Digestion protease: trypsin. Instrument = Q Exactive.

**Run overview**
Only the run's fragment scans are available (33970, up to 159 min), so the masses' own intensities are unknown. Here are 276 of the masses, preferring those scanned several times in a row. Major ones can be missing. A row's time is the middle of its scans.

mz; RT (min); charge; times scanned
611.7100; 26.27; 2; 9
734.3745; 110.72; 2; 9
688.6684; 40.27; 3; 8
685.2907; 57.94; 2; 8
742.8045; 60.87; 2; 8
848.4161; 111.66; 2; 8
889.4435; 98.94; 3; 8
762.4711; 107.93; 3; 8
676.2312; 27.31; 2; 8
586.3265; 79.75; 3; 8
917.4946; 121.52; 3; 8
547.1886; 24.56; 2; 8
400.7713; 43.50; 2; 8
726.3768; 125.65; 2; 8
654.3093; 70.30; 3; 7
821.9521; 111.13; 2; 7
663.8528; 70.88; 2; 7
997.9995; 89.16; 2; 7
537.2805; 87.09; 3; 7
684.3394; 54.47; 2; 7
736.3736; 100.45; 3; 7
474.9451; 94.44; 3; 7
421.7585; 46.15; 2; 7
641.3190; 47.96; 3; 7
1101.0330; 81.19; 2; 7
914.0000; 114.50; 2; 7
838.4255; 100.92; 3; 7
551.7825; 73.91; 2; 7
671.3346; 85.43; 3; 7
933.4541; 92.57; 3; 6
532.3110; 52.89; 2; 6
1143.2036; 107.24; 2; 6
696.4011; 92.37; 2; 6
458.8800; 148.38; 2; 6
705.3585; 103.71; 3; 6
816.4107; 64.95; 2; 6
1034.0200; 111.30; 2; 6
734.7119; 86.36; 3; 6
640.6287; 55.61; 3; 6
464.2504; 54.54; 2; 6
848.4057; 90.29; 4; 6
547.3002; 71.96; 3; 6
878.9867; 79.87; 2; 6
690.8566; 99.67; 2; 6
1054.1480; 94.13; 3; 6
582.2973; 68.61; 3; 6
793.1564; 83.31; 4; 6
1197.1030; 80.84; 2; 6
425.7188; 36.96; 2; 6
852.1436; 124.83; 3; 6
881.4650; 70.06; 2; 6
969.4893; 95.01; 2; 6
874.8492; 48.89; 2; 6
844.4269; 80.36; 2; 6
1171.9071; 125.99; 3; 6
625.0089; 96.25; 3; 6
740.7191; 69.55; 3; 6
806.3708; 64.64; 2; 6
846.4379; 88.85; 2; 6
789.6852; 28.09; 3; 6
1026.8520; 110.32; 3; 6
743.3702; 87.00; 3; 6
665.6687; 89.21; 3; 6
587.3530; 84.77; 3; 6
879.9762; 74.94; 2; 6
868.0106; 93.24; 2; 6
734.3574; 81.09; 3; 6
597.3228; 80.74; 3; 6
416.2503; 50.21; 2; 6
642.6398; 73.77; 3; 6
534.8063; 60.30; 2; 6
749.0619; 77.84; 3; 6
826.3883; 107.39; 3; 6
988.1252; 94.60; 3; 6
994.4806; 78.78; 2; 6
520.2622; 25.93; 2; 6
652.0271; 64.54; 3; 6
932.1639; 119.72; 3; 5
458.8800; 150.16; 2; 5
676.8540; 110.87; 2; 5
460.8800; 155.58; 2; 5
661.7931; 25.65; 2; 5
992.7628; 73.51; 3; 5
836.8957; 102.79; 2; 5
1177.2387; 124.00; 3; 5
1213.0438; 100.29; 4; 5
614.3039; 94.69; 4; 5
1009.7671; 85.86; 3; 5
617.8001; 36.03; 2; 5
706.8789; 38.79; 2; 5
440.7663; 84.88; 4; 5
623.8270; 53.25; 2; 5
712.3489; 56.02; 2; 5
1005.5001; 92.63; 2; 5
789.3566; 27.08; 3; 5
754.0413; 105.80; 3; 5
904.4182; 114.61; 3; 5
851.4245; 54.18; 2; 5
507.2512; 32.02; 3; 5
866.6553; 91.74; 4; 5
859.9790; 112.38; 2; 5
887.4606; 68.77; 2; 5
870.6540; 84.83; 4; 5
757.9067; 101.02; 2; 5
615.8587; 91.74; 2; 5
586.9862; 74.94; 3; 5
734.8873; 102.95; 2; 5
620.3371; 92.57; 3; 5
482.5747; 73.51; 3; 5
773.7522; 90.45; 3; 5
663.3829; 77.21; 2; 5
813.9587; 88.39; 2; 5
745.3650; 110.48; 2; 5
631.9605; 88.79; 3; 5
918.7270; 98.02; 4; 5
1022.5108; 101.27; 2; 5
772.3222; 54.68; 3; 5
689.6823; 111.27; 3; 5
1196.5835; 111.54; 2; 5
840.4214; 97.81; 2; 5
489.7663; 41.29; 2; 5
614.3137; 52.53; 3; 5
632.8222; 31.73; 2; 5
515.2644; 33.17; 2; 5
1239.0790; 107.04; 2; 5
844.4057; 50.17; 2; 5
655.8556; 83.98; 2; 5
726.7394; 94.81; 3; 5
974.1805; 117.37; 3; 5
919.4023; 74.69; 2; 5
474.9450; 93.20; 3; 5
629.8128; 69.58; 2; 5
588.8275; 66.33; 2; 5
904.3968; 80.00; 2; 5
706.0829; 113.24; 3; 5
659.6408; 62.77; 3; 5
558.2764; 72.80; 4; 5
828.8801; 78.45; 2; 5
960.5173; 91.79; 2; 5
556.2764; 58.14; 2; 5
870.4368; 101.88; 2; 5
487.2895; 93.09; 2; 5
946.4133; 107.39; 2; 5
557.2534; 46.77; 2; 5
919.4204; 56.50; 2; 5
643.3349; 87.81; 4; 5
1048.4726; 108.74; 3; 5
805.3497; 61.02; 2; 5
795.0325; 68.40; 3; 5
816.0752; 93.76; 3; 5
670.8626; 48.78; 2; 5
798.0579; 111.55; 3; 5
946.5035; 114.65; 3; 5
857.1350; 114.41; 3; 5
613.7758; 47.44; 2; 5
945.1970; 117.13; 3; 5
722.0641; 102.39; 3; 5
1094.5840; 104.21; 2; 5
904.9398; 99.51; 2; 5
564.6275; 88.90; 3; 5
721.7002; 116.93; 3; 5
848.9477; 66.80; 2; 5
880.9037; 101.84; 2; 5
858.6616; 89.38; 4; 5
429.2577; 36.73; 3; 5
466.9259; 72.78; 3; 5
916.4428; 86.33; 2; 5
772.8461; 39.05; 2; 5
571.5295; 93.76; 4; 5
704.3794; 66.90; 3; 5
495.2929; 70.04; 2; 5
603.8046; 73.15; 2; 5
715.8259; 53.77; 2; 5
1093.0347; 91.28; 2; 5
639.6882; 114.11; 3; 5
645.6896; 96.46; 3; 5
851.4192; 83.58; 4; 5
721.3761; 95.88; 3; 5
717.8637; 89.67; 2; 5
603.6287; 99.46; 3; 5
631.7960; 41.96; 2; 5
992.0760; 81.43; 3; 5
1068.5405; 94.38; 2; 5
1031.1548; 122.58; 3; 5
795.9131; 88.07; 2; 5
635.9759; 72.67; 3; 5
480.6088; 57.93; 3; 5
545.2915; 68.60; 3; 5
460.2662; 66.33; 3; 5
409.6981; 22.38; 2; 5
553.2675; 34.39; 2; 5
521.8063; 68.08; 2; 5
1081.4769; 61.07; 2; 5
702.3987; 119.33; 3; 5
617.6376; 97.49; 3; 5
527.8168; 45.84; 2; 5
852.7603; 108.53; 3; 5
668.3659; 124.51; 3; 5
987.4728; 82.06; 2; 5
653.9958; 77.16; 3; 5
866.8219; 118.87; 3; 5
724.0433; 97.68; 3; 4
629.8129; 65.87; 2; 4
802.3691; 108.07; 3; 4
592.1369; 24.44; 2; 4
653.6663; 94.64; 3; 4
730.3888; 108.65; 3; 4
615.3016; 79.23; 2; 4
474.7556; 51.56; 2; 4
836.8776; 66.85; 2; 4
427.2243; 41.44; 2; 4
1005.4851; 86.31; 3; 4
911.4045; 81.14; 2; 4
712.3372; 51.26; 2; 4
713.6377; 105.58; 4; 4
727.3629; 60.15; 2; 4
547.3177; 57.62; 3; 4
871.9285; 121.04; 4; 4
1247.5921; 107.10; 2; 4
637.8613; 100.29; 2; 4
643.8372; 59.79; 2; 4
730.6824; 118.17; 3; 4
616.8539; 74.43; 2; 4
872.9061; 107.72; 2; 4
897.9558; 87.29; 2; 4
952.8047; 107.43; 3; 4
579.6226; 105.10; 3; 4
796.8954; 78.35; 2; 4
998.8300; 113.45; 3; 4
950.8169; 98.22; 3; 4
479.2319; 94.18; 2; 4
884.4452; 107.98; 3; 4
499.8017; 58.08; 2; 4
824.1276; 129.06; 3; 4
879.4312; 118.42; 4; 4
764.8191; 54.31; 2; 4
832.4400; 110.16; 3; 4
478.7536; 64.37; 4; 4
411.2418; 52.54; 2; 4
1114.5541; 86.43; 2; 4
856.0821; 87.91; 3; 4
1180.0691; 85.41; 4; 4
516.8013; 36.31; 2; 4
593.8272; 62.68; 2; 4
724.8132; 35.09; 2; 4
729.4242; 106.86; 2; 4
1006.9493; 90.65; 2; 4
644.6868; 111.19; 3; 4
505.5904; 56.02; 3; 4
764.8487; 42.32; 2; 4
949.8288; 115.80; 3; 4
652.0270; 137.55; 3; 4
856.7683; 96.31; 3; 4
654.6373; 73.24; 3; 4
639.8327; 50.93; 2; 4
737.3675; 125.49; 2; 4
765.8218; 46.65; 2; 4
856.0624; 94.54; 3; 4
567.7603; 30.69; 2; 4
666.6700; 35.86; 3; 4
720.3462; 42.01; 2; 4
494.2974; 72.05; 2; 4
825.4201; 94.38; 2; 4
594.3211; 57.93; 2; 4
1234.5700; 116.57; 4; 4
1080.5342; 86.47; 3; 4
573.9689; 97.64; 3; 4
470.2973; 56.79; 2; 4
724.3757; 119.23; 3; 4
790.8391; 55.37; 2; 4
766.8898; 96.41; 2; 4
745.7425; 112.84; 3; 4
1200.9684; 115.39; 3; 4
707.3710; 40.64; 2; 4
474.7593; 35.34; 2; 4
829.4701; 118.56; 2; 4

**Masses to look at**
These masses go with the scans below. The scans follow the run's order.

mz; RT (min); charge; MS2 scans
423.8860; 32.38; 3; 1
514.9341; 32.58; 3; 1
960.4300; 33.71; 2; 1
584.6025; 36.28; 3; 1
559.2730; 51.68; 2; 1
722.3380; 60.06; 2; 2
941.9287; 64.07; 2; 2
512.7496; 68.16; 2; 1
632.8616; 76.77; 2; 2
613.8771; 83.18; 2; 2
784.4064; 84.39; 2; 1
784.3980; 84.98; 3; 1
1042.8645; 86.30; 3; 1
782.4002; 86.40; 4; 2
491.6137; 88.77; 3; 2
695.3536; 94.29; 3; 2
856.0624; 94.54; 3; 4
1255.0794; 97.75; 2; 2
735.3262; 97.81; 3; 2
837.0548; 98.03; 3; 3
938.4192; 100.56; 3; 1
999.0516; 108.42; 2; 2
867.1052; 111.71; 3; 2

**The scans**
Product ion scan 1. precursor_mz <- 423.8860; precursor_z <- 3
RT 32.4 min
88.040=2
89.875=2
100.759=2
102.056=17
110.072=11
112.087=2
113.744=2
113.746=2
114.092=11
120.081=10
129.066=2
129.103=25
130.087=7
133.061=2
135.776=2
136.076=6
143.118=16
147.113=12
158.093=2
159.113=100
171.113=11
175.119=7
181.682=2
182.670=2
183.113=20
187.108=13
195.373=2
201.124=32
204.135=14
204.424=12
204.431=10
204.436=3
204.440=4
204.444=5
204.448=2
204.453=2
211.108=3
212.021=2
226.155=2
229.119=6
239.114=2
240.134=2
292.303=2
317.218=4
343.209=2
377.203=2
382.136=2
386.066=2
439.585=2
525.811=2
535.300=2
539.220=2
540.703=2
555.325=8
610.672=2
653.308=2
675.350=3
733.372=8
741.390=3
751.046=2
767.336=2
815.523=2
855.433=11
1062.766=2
Peak labels: y1+ +K = 147.113 | y2+ +G = 204.135 | y3+ +I = 317.218 | y3++ = 159.113 | y5+ +TH = 555.325 | y7+ +GE = 741.390 | y8+ +N = 855.433 | b2+ +SV = 187.108 | y1-H2O+ = 129.103 | y1-NH3+ = 130.087 | internal-IG-CO = 143.118 | internal-IG = 171.113 | internal-VE-CO = 201.124 | internal-VE-H2O = 211.108 | internal-VE = 229.119 | internal-TH = 239.114 | imm. E = 102.056 | imm. H = 110.072
Peptide call: SVEVNGETHIGK
Chance of being right: 99%

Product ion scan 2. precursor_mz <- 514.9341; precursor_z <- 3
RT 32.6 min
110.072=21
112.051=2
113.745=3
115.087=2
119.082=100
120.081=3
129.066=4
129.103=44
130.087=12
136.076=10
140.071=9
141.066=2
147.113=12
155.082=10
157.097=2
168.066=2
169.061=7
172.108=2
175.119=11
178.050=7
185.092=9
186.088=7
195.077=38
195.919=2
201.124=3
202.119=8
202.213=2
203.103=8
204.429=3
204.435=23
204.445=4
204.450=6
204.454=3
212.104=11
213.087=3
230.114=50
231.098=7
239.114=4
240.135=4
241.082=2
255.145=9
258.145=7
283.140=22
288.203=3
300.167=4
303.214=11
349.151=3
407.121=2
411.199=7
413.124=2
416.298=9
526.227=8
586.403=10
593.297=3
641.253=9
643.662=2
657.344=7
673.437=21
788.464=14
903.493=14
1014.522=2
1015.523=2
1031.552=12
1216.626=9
Peak labels: y1+ +K = 147.113 | y2+ +R = 303.214 | y3+ +I = 416.298 | y5+ +GL = 586.403 | y6+ +S = 673.437 | y7+ +D = 788.464 | y8+ +D = 903.493 | y9+ +Q = 1031.552 | y11+ +GQ = 1216.626 | y12++ +P = 657.344 | b2+ +TQ = 230.114 | y1-H2O+ = 129.103 | y1-NH3+ = 130.087 | y9-NH3+ = 1014.522 | b2-H2O+ = 212.104 | b2-NH3+ = 213.087 | a2+ = 202.119 | internal-SGL-H2O = 240.135 | internal-SGL = 258.145 | internal-QPG = 283.140 | internal-QPGQ = 411.199 | internal-PGQQD = 526.227 | internal-PGQQDD = 641.253 | y9-NH3+ 13C = 1015.523
Peptide call: TQPGQQDDSGLIRK
Chance of being right: 99%

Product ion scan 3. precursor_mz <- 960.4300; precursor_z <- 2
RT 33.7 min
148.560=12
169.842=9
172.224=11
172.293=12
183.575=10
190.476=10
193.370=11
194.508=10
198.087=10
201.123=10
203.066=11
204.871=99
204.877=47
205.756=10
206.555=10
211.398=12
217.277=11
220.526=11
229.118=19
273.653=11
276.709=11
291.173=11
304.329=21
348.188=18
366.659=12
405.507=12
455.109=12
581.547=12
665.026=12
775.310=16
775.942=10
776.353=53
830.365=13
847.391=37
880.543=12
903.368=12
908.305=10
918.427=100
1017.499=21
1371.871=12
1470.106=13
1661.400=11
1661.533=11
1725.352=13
Peak labels: y3+ +SNK = 348.188 | y7+ = 776.353 | y8+ +A = 847.391 | y9+ +A = 918.427 | y10+ +V = 1017.499 | b2+ +DI = 229.118 | b7+ = 775.310 | b8+ +Q = 903.368 | y8-NH3+ = 830.365 | a2+ = 201.123
Peptide call: DISDSQEQVAAGNEQSNK
Chance of being right: 90%

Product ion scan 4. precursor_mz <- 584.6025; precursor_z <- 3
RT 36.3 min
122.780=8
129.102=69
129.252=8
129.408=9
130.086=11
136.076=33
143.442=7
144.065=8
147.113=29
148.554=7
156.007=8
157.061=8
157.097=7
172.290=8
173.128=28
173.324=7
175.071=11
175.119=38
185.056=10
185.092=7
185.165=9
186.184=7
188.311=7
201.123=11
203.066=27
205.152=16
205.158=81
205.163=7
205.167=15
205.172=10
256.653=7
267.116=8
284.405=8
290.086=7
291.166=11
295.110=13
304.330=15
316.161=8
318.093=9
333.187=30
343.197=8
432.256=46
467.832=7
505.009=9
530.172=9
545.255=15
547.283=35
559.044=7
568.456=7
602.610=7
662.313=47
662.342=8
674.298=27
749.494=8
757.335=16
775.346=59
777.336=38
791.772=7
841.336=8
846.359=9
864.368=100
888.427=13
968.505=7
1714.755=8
Peak labels: y1+ +R = 175.119 | y3+ +SA = 333.187 | y4+ +V = 432.256 | y5+ +D = 547.283 | y6+ +D = 662.313 | y7+ +D = 777.336 | y8+ +S = 864.368 | b3+ +KVD = 343.197 | b5+ +SD = 545.255 | b6+ +E = 674.298 | b7+ +T = 775.346 | b8+ +I = 888.427 | y3-NH3+ = 316.161 | y8-H2O+ = 846.359 | b7-H2O+ = 757.335 | internal-IS-CO = 173.128 | internal-DS-CO = 175.071 | internal-DS-H2O = 185.056 | internal-IS = 201.123 | internal-DS = 203.066 | internal-DSD = 318.093
Peptide call: KVDSDETISDDDVSAR
Chance of being right: 99%

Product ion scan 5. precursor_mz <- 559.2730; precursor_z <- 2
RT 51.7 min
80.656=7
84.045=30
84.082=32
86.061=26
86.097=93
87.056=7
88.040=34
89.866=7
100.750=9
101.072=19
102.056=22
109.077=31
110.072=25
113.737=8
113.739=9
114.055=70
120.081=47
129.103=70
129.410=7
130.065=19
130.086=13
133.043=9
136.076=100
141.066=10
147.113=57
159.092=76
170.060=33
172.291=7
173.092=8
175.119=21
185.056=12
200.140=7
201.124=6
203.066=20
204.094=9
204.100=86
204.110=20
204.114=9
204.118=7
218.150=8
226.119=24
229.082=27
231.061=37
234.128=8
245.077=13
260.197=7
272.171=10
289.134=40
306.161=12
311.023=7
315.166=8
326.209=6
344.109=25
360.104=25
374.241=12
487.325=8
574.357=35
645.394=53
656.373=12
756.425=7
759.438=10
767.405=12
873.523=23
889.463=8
Peak labels: y1+ +K = 147.113 | y2+ +I = 260.197 | y3+ +N = 374.241 | y4+ +I = 487.325 | y5+ +S = 574.357 | y6+ +A = 645.394 | y8+ +DE = 889.463 | b1+ +[Acetyl]-A = 114.055 | b2+ +D = 229.082 | b3+ +D = 344.109 | y1-H2O+ = 129.103 | y1-NH3+ = 130.086 | y7-H2O+ = 756.425 | a1+ = 86.061 | internal-SIN = 315.166 | internal-DDE = 360.104 | imm. E-H2O = 84.045 | imm. K-NH3 = 84.082 | imm. L/I = 86.097 | imm. N = 87.056 | imm. D = 88.040 | imm. E = 102.056
Peptide call: [Acetyl]-ADDEASINIK
Chance of being right: 99%

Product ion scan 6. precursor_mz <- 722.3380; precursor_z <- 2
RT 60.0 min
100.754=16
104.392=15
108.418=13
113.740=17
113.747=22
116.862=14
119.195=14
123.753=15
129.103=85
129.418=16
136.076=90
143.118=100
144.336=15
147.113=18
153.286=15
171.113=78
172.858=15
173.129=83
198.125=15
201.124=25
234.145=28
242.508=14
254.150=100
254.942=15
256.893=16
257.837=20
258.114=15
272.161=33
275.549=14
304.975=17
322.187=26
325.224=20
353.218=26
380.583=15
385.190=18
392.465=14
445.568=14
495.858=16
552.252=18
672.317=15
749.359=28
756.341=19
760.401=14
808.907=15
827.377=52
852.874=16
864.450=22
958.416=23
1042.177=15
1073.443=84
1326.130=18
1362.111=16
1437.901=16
Peak labels: y1+ +K = 147.113 | y2+ +S = 234.145 | y6+ = 756.341 | y7+ +A = 827.377 | y8+ +M = 958.416 | y9+ +D = 1073.443 | b2+ +GL = 171.113 | b3+ +T = 272.161 | y1-H2O+ = 129.103 | b3-H2O+ = 254.150 | b4-H2O+ = 353.218 | a2+ = 143.118 | internal-TV-CO = 173.129 | internal-TV = 201.124 | imm. Y = 136.076
Peptide call: GLTVDMATYEESK
Chance of being right: 99%

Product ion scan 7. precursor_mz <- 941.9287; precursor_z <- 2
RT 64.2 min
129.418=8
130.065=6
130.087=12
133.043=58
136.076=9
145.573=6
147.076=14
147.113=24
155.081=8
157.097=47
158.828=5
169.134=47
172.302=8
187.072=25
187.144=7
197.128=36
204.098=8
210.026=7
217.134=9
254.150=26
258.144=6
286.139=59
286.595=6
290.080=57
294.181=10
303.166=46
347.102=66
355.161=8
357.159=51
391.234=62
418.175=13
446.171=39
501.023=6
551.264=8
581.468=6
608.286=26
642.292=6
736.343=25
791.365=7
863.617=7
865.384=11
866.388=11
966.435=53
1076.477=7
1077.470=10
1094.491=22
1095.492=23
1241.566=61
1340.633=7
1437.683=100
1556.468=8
Peak labels: y1+ +K = 147.113 | y2+ +F = 294.181 | y3+ +P = 391.234 | y4+ +C[Carbamidomethyl] = 551.264 | y5+ +G = 608.286 | y6+ +Q = 736.343 | y7+ +E = 865.384 | y8+ +T = 966.435 | y9+ +Q = 1094.491 | y10+ +F = 1241.566 | y11+ +V = 1340.633 | y12+ +P = 1437.683 | b2+ +VG = 157.097 | b3+ +E = 286.139 | b4+ +C[Carbamidomethyl] = 446.171 | b6+ +PV = 642.292 | y1-NH3+ = 130.087 | y9-H2O+ = 1076.477 | y9-NH3+ = 1077.470 | a3+ = 258.144 | a4+ = 418.175 | internal-PV-CO = 169.134 | internal-GE = 187.072 | internal-PV = 197.128 | internal-EC[Carbamidomethyl] = 290.080 | internal-GEC[Carbamidomethyl] = 347.102 | internal-C[Carbamidomethyl]PV = 357.159 | imm. C(cam) = 133.043 | y7+ 13C = 866.388 | y9+ 13C = 1095.492
Peptide call: VGEC[Carbamidomethyl]PVFQTEQGC[Carbamidomethyl]PFK
Chance of being right: 99%

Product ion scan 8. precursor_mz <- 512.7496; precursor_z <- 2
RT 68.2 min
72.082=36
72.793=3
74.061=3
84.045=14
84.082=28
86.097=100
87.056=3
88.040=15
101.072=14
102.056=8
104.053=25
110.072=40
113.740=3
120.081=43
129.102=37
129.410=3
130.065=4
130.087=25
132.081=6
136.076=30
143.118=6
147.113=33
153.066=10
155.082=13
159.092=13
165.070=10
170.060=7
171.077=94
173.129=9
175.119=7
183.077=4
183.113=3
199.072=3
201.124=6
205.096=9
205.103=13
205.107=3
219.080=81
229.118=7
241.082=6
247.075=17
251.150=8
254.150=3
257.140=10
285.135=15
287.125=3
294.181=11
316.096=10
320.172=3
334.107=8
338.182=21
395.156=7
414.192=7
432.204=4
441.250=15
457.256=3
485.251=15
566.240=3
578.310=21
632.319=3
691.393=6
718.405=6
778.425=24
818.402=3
Peak labels: y1+ +K = 147.113 | y2+ +F = 294.181 | y3+ +F = 441.250 | y4+ +H = 578.310 | y5+ +I = 691.393 | y6+ +S = 778.425 | b2+ +DM = 247.075 | b3+ +S = 334.107 | y1-H2O+ = 129.102 | y1-NH3+ = 130.087 | b3-H2O+ = 316.096 | b5-H2O+ = 566.240 | a1+ = 88.040 | a2+ = 219.080 | internal-SI-CO = 173.129 | internal-SI-H2O = 183.113 | internal-SI = 201.124 | internal-IH = 251.150 | internal-HF-CO = 257.140 | internal-HF = 285.135 | internal-SIH-H2O = 320.172 | internal-SIH = 338.182 | internal-HFF = 432.204 | internal-SIHF = 485.251 | imm. K-NH3 = 84.082 | imm. L/I = 86.097 | imm. M = 104.053 | imm. H = 110.072 | imm. F = 120.081
Peptide call: DMSIHFFK
Chance of being right: 99%

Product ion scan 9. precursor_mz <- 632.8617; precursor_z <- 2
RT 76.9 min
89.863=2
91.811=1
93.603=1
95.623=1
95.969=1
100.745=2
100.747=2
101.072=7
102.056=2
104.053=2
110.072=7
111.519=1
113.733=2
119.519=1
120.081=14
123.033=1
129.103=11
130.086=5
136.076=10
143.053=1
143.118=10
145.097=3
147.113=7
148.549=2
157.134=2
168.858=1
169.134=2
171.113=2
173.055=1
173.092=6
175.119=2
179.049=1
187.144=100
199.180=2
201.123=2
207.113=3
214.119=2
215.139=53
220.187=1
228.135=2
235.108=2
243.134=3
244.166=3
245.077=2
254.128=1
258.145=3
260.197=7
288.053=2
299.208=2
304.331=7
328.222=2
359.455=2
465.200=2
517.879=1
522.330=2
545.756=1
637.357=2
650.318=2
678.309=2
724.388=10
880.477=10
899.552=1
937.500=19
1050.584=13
Peak labels: y1+ +K = 147.113 | y2+ +I = 260.197 | y4+ +YV = 522.330 | y5+ +D = 637.357 | y6+ +S = 724.388 | y8+ +GV = 880.477 | y9+ +G = 937.500 | y10+ +L = 1050.584 | b2+ +TL = 215.139 | b3+ +L = 328.222 | y1-H2O+ = 129.103 | y1-NH3+ = 130.086 | a2+ = 187.144 | internal-LG-CO = 143.118 | internal-LG = 171.113 | internal-GGV = 214.119 | internal-LGG = 228.135 | internal-VSDY = 465.200 | imm. Y = 136.076
Peptide call: TLLGGVSDYVIK
Chance of being right: 99%

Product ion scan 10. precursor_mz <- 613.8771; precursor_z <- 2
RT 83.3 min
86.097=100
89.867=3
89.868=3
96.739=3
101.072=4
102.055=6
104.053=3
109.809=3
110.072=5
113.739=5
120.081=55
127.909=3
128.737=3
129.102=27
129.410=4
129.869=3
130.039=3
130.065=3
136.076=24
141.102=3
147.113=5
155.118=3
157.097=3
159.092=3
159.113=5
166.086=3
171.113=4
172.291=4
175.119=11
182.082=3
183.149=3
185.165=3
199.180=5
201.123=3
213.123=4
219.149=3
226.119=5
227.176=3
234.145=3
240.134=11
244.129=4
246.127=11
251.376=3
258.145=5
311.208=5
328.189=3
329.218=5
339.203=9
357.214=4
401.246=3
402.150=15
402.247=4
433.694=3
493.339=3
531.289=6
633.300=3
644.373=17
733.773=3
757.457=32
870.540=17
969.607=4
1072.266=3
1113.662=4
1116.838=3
Peak labels: y1+ +R = 175.119 | y3+ +NL = 402.247 | y4+ +E = 531.289 | y5+ +L = 644.373 | y6+ +L = 757.457 | y7+ +I = 870.540 | y8+ +V = 969.607 | y10+ +GS = 1113.662 | b2+ +LG = 171.113 | b3+ +S = 258.145 | b4+ +V = 357.214 | b3-H2O+ = 240.134 | b4-H2O+ = 339.203 | a4+ = 329.218 | internal-IL-CO = 199.180 | internal-GSV-H2O = 226.119 | internal-IL = 227.176 | internal-GSV = 244.129 | imm. L/I = 86.097 | imm. E = 102.055
Peptide call: LGSVILLENLR
Chance of being right: 99%

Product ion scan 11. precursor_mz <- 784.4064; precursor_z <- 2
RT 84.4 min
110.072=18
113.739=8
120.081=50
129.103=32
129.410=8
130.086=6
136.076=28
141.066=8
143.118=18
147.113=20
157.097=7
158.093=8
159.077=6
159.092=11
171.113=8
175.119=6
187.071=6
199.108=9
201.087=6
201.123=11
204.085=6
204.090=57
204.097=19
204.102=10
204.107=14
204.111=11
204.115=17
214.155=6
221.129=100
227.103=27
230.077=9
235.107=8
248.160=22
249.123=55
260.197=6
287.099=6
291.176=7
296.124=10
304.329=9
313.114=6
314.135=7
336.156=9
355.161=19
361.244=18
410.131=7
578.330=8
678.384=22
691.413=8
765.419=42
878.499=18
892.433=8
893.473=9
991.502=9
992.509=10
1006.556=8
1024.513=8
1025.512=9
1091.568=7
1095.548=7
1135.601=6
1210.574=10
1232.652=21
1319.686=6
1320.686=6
Peak labels: y1+ +K = 147.113 | y2+ +T = 248.160 | y3+ +L = 361.244 | y6+ +SMV = 678.384 | y7+ +S = 765.419 | y8+ +I = 878.499 | y9+ +Q = 1006.556 | y10+ +E = 1135.601 | y11+ +P = 1232.652 | y12+ +S = 1319.686 | b2+ +TF = 249.123 | b3+ +S = 336.156 | y1-H2O+ = 129.103 | y1-NH3+ = 130.086 | a2+ = 221.129 | internal-PE-CO = 199.108 | internal-IS = 201.123 | internal-PE = 227.103 | internal-FS = 235.107 | internal-SPE-H2O = 296.124 | internal-SPE = 314.135 | internal-PEQ = 355.161 | imm. F = 120.081 | y12+ 13C = 1320.686
Peptide call: TFSPEQISSMVLTK
Chance of being right: 99%

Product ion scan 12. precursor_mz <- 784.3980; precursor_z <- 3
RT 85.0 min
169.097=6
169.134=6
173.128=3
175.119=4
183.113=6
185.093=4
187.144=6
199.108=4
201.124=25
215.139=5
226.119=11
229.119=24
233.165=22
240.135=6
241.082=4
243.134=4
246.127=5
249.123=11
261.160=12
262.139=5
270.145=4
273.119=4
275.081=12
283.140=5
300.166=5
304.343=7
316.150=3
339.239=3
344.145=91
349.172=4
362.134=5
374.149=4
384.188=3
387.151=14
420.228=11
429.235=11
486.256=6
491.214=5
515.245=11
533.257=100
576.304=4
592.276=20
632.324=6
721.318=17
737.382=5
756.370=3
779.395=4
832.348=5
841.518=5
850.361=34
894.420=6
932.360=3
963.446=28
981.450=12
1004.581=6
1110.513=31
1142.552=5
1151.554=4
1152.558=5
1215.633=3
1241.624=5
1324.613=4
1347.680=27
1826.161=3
Peak labels: y2+ +DK = 262.139 | y3+ +S = 349.172 | y5+ +PS = 533.257 | y6+ +V = 632.324 | y7+ +F = 779.395 | y8+ +D = 894.420 | y9+ +S = 981.450 | y11+ +GL = 1151.554 | y13+ +PV = 1347.680 | b2+ +LD = 229.119 | b3+ +D = 344.145 | y5-H2O+ = 515.245 | y9-H2O+ = 963.446 | a2+ = 201.124 | a3+ = 316.150 | internal-PS = 185.093 | internal-LF-CO = 233.165 | internal-FT = 249.123 | internal-LF = 261.160 | internal-TGN = 273.119 | internal-GNK = 300.166 | internal-PSSD = 387.151 | internal-DDLF = 491.214 | y11+ 13C = 1152.558
Peptide call: LDDLFTGNKPVGLSDFVPSSDK
Chance of being right: 99%
Looks chimeric with: EKIDPATLC[Carbamidomethyl]NVFIEEGDC[Carbamidomethyl]IK/3 at m/z 784.38, with y3+ = 420.228 | b4+ = 486.256 | y5+ = 592.276 | y6+ = 721.318 | y7+ = 850.361 | y9+ = 1110.513 | b10+ = 1142.552 | b11+ = 1241.624

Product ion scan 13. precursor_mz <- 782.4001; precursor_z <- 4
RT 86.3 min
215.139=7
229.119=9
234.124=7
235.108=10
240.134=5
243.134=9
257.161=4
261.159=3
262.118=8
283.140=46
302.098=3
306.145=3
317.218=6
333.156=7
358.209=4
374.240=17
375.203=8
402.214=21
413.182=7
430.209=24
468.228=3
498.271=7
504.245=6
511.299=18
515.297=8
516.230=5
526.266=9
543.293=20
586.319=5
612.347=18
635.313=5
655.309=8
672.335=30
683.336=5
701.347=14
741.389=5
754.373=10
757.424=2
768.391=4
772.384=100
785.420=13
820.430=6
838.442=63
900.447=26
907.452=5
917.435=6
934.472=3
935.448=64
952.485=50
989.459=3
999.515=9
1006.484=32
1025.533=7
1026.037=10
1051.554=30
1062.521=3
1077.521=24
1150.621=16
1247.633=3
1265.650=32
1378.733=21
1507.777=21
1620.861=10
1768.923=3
Peak labels: y3+ +LGK = 317.218 | y4+ +G = 374.240 | y5+ +H = 511.299 | y6+ +T = 612.347 | y7+ +E = 741.389 | y8+ +P = 838.442 | y9+ +N = 952.485 | y10+ +V = 1051.554 | y11+ +V = 1150.621 | y12+ +D = 1265.650 | y13+ +I = 1378.733 | y14+ +E = 1507.777 | y15+ +L = 1620.861 | y19++ = 1025.533 | b2+ +KQ = 257.161 | b3+ +T = 358.209 | b5+ +LD = 586.319 | b6+ +D = 701.347 | b7+ +A = 772.384 | b8+ +Y = 935.448 | b8++ = 468.228 | b9+ +A = 1006.484 | b10+ +A = 1077.521 | y8-H2O+ = 820.430 | y9-H2O+ = 934.472 | y12-H2O+ = 1247.633 | b2-NH3+ = 240.134 | b6-H2O+ = 683.336 | b7-H2O+ = 754.373 | b8-H2O+ = 917.435 | b9-NH3+ = 989.459 | a8+ = 907.452 | internal-TL = 215.139 | internal-LD = 229.119 | internal-NF-CO = 234.124 | internal-AY = 235.108 | internal-LE = 243.134 | internal-FL = 261.159 | internal-NF = 262.118 | internal-PAN = 283.140 | internal-DDA = 302.098 | internal-AYA = 306.145 | internal-ANF = 333.156 | internal-NFL = 375.203 | internal-PANF = 430.209 | internal-NFLE = 504.245 | internal-PANFL = 543.293 | internal-PETHGL = 635.313 | internal-PANFLE = 672.335 | y19++ 13C = 1026.037
Peptide call: KQTLDDAYAAPANFLEIDVVNPETHGLGK
Chance of being right: 99%

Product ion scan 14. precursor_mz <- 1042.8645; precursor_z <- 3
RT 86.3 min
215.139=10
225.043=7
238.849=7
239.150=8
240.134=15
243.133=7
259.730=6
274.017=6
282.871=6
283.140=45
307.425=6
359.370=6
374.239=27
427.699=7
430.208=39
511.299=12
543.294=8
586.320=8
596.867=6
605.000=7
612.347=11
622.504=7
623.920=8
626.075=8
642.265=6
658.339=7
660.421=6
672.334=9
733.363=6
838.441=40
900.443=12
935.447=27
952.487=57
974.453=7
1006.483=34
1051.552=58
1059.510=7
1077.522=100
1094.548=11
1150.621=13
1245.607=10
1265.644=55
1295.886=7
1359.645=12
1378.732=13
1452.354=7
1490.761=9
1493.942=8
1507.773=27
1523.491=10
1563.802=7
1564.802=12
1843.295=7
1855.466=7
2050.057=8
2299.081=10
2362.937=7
Same neutral mass as scan 13, in a different charge state and at about the same time. Shared peaks include scan 13's y6+, y8+, y9+, y10+, y11+, y12+, y13+ and y14+.
Peak labels: y4+ = 374.239 | y5+ +H = 511.299 | y6+ +T = 612.347 | y8+ +PE = 838.441 | y9+ +N = 952.487 | y10+ +V = 1051.552 | y11+ +V = 1150.621 | y12+ +D = 1265.644 | y13+ +I = 1378.732 | y14+ +E = 1507.773 | y19+ = 2050.057 | b5+ = 586.320 | b8+ +DAY = 935.447 | b9+ +A = 1006.483 | b10+ +A = 1077.522 | b12+ +PA = 1245.607 | b13+ +N = 1359.645 | b2-H2O+ = 239.150 | b2-NH3+ = 240.134 | b10-H2O+ = 1059.510 | internal-TL = 215.139 | internal-LE = 243.133 | internal-PAN = 283.140 | internal-PANF = 430.208 | internal-PANFL = 543.294 | internal-PANFLE = 672.334
Peptide call: KQTLDDAYAAPANFLEIDVVNPETHGLGK
Chance of being right: 99%

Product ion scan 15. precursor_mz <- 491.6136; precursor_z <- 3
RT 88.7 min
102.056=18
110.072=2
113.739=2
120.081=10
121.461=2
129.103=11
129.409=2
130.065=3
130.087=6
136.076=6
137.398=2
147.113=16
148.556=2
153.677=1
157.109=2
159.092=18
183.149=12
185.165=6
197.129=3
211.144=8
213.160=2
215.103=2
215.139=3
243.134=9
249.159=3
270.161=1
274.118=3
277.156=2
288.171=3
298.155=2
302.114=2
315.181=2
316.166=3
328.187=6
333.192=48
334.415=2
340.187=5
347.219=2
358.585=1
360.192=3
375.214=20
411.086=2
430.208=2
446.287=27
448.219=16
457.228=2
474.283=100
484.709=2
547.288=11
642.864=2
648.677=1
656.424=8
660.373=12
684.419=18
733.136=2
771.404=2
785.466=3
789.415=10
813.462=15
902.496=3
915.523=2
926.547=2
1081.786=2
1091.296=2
Peak labels: y1+ +K = 147.113 | y2+ +W = 333.192 | y3+ +D = 448.219 | y4+ +V = 547.288 | y5+ +L = 660.373 | y6+ +E = 789.415 | y7+ +L = 902.496 | b3+ +RFA = 375.214 | b4+ +V = 474.283 | b6+ +PL = 684.419 | b7+ +E = 813.462 | b8+ +L = 926.547 | y1-H2O+ = 129.103 | y1-NH3+ = 130.087 | y2-H2O+ = 315.181 | y2-NH3+ = 316.166 | y3-H2O+ = 430.208 | y6-H2O+ = 771.404 | a3+ = 347.219 | a4+ = 446.287 | a6+ = 656.424 | a7+ = 785.466 | internal-PL-CO = 183.149 | internal-LV-CO = 185.165 | internal-VP = 197.129 | internal-PL = 211.144 | internal-LV = 213.160 | internal-VD = 215.103 | internal-LE-CO = 215.139 | internal-LE = 243.134 | internal-DW-CO = 274.118 | internal-DW = 302.114 | internal-LVD = 328.187 | internal-PLE = 340.187 | internal-ELVD = 457.228 | imm. E = 102.056 | imm. F = 120.081 | imm. W = 159.092
Peptide call: RFAVPLELVDWK
Chance of being right: 99%

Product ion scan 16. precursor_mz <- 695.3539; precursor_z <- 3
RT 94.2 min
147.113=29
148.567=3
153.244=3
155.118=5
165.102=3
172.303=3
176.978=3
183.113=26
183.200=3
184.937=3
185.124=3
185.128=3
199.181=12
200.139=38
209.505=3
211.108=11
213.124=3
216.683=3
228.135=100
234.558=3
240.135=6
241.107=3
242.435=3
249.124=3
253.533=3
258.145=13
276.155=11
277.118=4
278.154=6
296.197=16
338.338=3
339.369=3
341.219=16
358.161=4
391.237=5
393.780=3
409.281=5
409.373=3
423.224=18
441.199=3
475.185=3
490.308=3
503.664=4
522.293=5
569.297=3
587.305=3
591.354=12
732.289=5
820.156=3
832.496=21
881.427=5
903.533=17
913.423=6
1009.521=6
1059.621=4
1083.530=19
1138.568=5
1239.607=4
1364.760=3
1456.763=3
Peak labels: y1+ +K = 147.113 | y2+ +E = 276.155 | y3+ +F = 423.224 | y4+ +V = 522.293 | y7+ +EET = 881.427 | y8+ +K = 1009.521 | y9+ +E = 1138.568 | y10+ +T = 1239.607 | b2+ +IN = 228.135 | b3+ +I = 341.219 | y2-H2O+ = 258.145 | b2-NH3+ = 211.108 | a2+ = 200.139 | internal-FT = 249.124 | internal-FE = 277.118 | internal-LED = 358.161
Peptide call: INILEDFTEKEETVFEK
Chance of being right: 99%

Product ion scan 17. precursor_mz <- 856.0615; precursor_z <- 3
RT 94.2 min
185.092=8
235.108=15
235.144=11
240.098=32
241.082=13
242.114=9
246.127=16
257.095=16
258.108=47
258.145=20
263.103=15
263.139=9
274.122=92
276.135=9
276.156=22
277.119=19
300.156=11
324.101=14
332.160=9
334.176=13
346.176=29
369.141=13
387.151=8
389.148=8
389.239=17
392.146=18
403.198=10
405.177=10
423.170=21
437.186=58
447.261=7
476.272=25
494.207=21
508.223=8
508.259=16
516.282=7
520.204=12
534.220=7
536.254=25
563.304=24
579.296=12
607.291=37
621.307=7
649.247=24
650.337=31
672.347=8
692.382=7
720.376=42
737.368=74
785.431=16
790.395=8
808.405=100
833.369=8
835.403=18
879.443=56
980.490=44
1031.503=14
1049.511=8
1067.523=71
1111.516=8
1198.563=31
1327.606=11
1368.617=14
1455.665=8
Peak labels: y2+ +EK = 276.156 | y3+ +L = 389.239 | y4+ +S = 476.272 | y5+ +S = 563.304 | y6+ +S = 650.337 | y7+ +S = 737.368 | y8+ +A = 808.405 | y9+ +A = 879.443 | y10+ +T = 980.490 | y11+ +S = 1067.523 | y12+ +M = 1198.563 | y13+ +E = 1327.606 | y14+ +Q = 1455.665 | b2+ +LC[Carbamidomethyl] = 274.122 | b3+ +Y = 437.186 | b4+ +V = 536.254 | b5+ +A = 607.291 | b6+ +L = 720.376 | b7+ +D = 835.403 | b9+ +FE = 1111.516 | b11+ +QE = 1368.617 | y2-H2O+ = 258.145 | y8-H2O+ = 790.395 | y11-H2O+ = 1049.511 | a2+ = 246.127 | a4+ = 508.259 | a5+ = 579.296 | a6+ = 692.382 | internal-DF-CO = 235.108 | internal-YV-CO = 235.144 | internal-EQ-H2O = 240.098 | internal-EQ = 258.108 | internal-DF = 263.103 | internal-YV = 263.139 | internal-FE = 277.119 | internal-ALD = 300.156 | internal-C[Carbamidomethyl]Y = 324.101 | internal-YVA = 334.176 | internal-EQE-H2O = 369.141 | internal-EQE = 387.151 | internal-QEM = 389.148 | internal-DFE = 392.146 | internal-FEQ = 405.177 | internal-C[Carbamidomethyl]YV = 423.170 | internal-YVAL = 447.261 | internal-C[Carbamidomethyl]YVA = 494.207 | internal-DFEQ = 520.204 | internal-FEQE = 534.220
Peptide call: LC[Carbamidomethyl]YVALDFEQEMSTAASSSSLEK
Chance of being right: 99%

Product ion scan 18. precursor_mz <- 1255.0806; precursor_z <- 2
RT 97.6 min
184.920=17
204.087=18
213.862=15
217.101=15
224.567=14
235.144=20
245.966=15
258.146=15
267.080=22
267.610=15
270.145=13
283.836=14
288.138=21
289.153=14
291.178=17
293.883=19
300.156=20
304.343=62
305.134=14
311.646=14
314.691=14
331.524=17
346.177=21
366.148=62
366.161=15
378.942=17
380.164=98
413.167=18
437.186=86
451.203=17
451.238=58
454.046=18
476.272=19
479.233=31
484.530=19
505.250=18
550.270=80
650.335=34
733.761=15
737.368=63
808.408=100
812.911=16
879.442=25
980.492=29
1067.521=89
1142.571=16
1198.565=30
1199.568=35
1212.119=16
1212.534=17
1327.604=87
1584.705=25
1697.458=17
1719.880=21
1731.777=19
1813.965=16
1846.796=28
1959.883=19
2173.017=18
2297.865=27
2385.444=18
Relative to scan 17, this peptide measures about 57.02 Da lighter. The peaks in common include that scan's y6+, y7+, y8+, y9+, y10+, y11+, y12+ and y13+. Shifted by that mass: that scan's b2+ to 217.101, b3+ to 380.164, b4+ to 479.233, b5+ to 550.270.
Peak labels: y4+ = 476.272 | y6+ +SS = 650.335 | y7+ +S = 737.368 | y8+ +A = 808.408 | y9+ +A = 879.442 | y10+ +T = 980.492 | y11+ +S = 1067.521 | y12+ +M = 1198.565 | y13+ +E = 1327.604 | y15+ +EQ = 1584.705 | y16+ +F = 1731.777 | y17+ +D = 1846.796 | y18+ +L = 1959.883 | b2+ +LC = 217.101 | b3+ +Y = 380.164 | b4+ +V = 479.233 | b5+ +A = 550.270 | y2-H2O+ = 258.146 | a4+ = 451.238 | internal-CY = 267.080 | internal-ALD = 300.156 | internal-CYV = 366.148 | internal-CYVA = 437.186 | y12+ 13C = 1199.568
Peptide call: LCYVALDFEQEMSTAASSSSLEK
Chance of being right: 99%

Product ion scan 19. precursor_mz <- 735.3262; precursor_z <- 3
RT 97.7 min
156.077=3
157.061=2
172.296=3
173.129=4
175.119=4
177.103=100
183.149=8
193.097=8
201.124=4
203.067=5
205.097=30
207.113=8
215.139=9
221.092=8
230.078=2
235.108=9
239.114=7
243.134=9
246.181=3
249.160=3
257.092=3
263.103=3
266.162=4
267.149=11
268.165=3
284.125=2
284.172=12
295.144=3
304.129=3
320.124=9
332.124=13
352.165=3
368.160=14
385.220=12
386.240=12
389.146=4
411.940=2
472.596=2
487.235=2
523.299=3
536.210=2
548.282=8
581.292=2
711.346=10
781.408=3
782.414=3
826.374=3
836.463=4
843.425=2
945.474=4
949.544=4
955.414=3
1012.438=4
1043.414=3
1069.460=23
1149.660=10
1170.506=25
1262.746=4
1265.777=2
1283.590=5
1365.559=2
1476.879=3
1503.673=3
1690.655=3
Peak labels: y2+ +HK = 284.172 | y3+ +T = 385.220 | y4+ +Y = 548.282 | y5+ +Y = 711.346 | y6+ +D = 826.374 | y7+ +E = 955.414 | y8+ +G = 1012.438 | y9+ +G = 1069.460 | y10+ +T = 1170.506 | y11+ +L = 1283.590 | y13+ +GY = 1503.673 | b2+ +GF = 205.097 | b3+ +D = 320.124 | y2-H2O+ = 266.162 | b4-H2O+ = 389.146 | b5-H2O+ = 536.210 | a2+ = 177.103 | internal-GY-CO = 193.097 | internal-DS = 203.067 | internal-SF-CO = 207.113 | internal-LT = 215.139 | internal-GY = 221.092 | internal-SF = 235.108 | internal-TH = 239.114 | internal-FD = 263.103 | internal-FF-CO = 267.149 | internal-FF = 295.144 | internal-FFG = 352.165 | internal-FGY = 368.160
Peptide call: GFDSFFGYLTGGEDYYTHK
Chance of being right: 99%
Looks chimeric with: ATISNDGATIISLLDVVHPAAK/3 at m/z 736.08, with y4+ = 386.240 | y5+ = 523.299 | y8+ = 836.463 | y9+ = 949.544 | y11+ = 1149.660 | y12+ = 1262.746 | y14+ = 1476.879

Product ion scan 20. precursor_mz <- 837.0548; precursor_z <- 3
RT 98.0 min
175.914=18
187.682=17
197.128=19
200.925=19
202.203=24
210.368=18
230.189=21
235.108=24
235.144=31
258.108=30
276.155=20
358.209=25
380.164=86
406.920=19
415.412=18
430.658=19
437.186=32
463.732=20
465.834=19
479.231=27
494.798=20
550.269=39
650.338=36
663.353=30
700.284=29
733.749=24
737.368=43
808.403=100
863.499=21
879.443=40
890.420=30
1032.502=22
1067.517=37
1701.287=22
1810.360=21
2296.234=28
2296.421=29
The same neutral mass as scan 18, in a different charge state and at about the same time. Recurring here: that scan's b3+, b4+, b5+, y6+, y7+, y8+, y9+ and y11+.
Peak labels: y2+ +EK = 276.155 | y6+ = 650.338 | y7+ +S = 737.368 | y8+ +A = 808.403 | y9+ +A = 879.443 | y11+ +ST = 1067.517 | b3+ +LCY = 380.164 | b4+ +V = 479.231 | b5+ +A = 550.269 | b6+ +L = 663.353 | internal-EQ = 258.108 | internal-CYVA = 437.186
Peptide call: LCYVALDFEQEMSTAASSSSLEK
Chance of being right: 90%

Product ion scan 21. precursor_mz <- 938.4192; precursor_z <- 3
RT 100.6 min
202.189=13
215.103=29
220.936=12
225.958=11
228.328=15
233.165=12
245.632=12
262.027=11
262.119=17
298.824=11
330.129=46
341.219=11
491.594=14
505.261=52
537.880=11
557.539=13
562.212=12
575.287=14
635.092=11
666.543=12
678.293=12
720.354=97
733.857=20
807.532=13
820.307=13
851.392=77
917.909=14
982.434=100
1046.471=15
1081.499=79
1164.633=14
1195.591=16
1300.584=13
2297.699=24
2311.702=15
Peak labels: y4+ = 505.261 | y6+ +SQ = 720.354 | y7+ +M = 851.392 | y8+ +M = 982.434 | y9+ +V = 1081.499 | b2+ +DV = 215.103 | b3+ +D = 330.129 | internal-FN = 262.119
Peptide call: DVDADGSGHIDFNEFLVMMSQTQEK
Chance of being right: 90%

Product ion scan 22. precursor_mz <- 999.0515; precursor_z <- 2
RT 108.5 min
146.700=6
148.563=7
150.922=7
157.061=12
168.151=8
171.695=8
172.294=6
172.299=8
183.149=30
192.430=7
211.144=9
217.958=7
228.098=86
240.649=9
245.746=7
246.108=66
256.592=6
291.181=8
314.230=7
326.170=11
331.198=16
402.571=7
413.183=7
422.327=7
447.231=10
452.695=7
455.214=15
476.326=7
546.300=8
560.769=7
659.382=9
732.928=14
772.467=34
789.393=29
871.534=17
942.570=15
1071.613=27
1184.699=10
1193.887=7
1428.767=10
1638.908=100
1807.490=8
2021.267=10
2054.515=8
Peak labels: y5+ = 447.231 | y6+ +V = 546.300 | y7+ +L = 659.382 | y8+ +I = 772.467 | y9+ +V = 871.534 | y10+ +A = 942.570 | y11+ +E = 1071.613 | y12+ +I = 1184.699 | y14+ +DE = 1428.767 | y16+ +PL = 1638.908 | b3+ +SSA = 246.108 | b2-H2O+ = 157.061 | b3-H2O+ = 228.098 | internal-IP-CO = 183.149 | internal-IP = 211.144 | internal-PLD = 326.170 | internal-PLDE = 455.214
Peptide call: SSAIPLDEIEAVILVGGGTR
Chance of being right: 99%

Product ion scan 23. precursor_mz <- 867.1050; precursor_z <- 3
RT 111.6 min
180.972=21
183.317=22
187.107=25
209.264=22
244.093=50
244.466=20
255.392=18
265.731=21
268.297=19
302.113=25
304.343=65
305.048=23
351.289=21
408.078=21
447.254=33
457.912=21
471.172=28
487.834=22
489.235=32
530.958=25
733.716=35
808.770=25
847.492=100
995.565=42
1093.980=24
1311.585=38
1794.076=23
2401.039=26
Peak labels: y7+ = 847.492 | b2+ +DQ = 244.093 | b11-H2O+ = 1311.585 | internal-PEED = 471.172 | internal-PYID = 489.235
Peptide call: DQWTKPEEDISYLFPYIDLVK
Chance of being right: 60%

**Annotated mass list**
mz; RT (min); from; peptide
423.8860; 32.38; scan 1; SVEVNGETHIGK
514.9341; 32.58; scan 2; TQPGQQDDSGLIRK
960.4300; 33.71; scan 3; DISDSQEQVAAGNEQSNK
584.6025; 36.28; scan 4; KVDSDETISDDDVSAR
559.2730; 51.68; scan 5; [Acetyl]-ADDEASINIK
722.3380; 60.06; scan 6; GLTVDMATYEESK
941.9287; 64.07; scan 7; VGEC[Carbamidomethyl]PVFQTEQGC[Carbamidomethyl]PFK
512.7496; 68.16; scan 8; DMSIHFFK
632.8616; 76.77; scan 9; TLLGGVSDYVIK
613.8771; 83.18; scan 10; LGSVILLENLR
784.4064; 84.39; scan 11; TFSPEQISSMVLTK
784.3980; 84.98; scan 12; LDDLFTGNKPVGLSDFVPSSDK
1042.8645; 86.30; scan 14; KQTLDDAYAAPANFLEIDVVNPETHGLGK
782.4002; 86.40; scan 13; KQTLDDAYAAPANFLEIDVVNPETHGLGK
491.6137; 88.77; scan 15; RFAVPLELVDWK
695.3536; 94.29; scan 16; INILEDFTEKEETVFEK
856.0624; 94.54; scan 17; LC[Carbamidomethyl]YVALDFEQEMSTAASSSSLEK
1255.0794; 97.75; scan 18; LCYVALDFEQEMSTAASSSSLEK
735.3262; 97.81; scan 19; GFDSFFGYLTGGEDYYTHK
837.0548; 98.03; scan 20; LCYVALDFEQEMSTAASSSSLEK
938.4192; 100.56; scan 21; DVDADGSGHIDFNEFLVMMSQTQEK
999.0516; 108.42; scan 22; SSAIPLDEIEAVILVGGGTR
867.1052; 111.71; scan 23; DQWTKPEEDISYLFPYIDLVK (uncertain)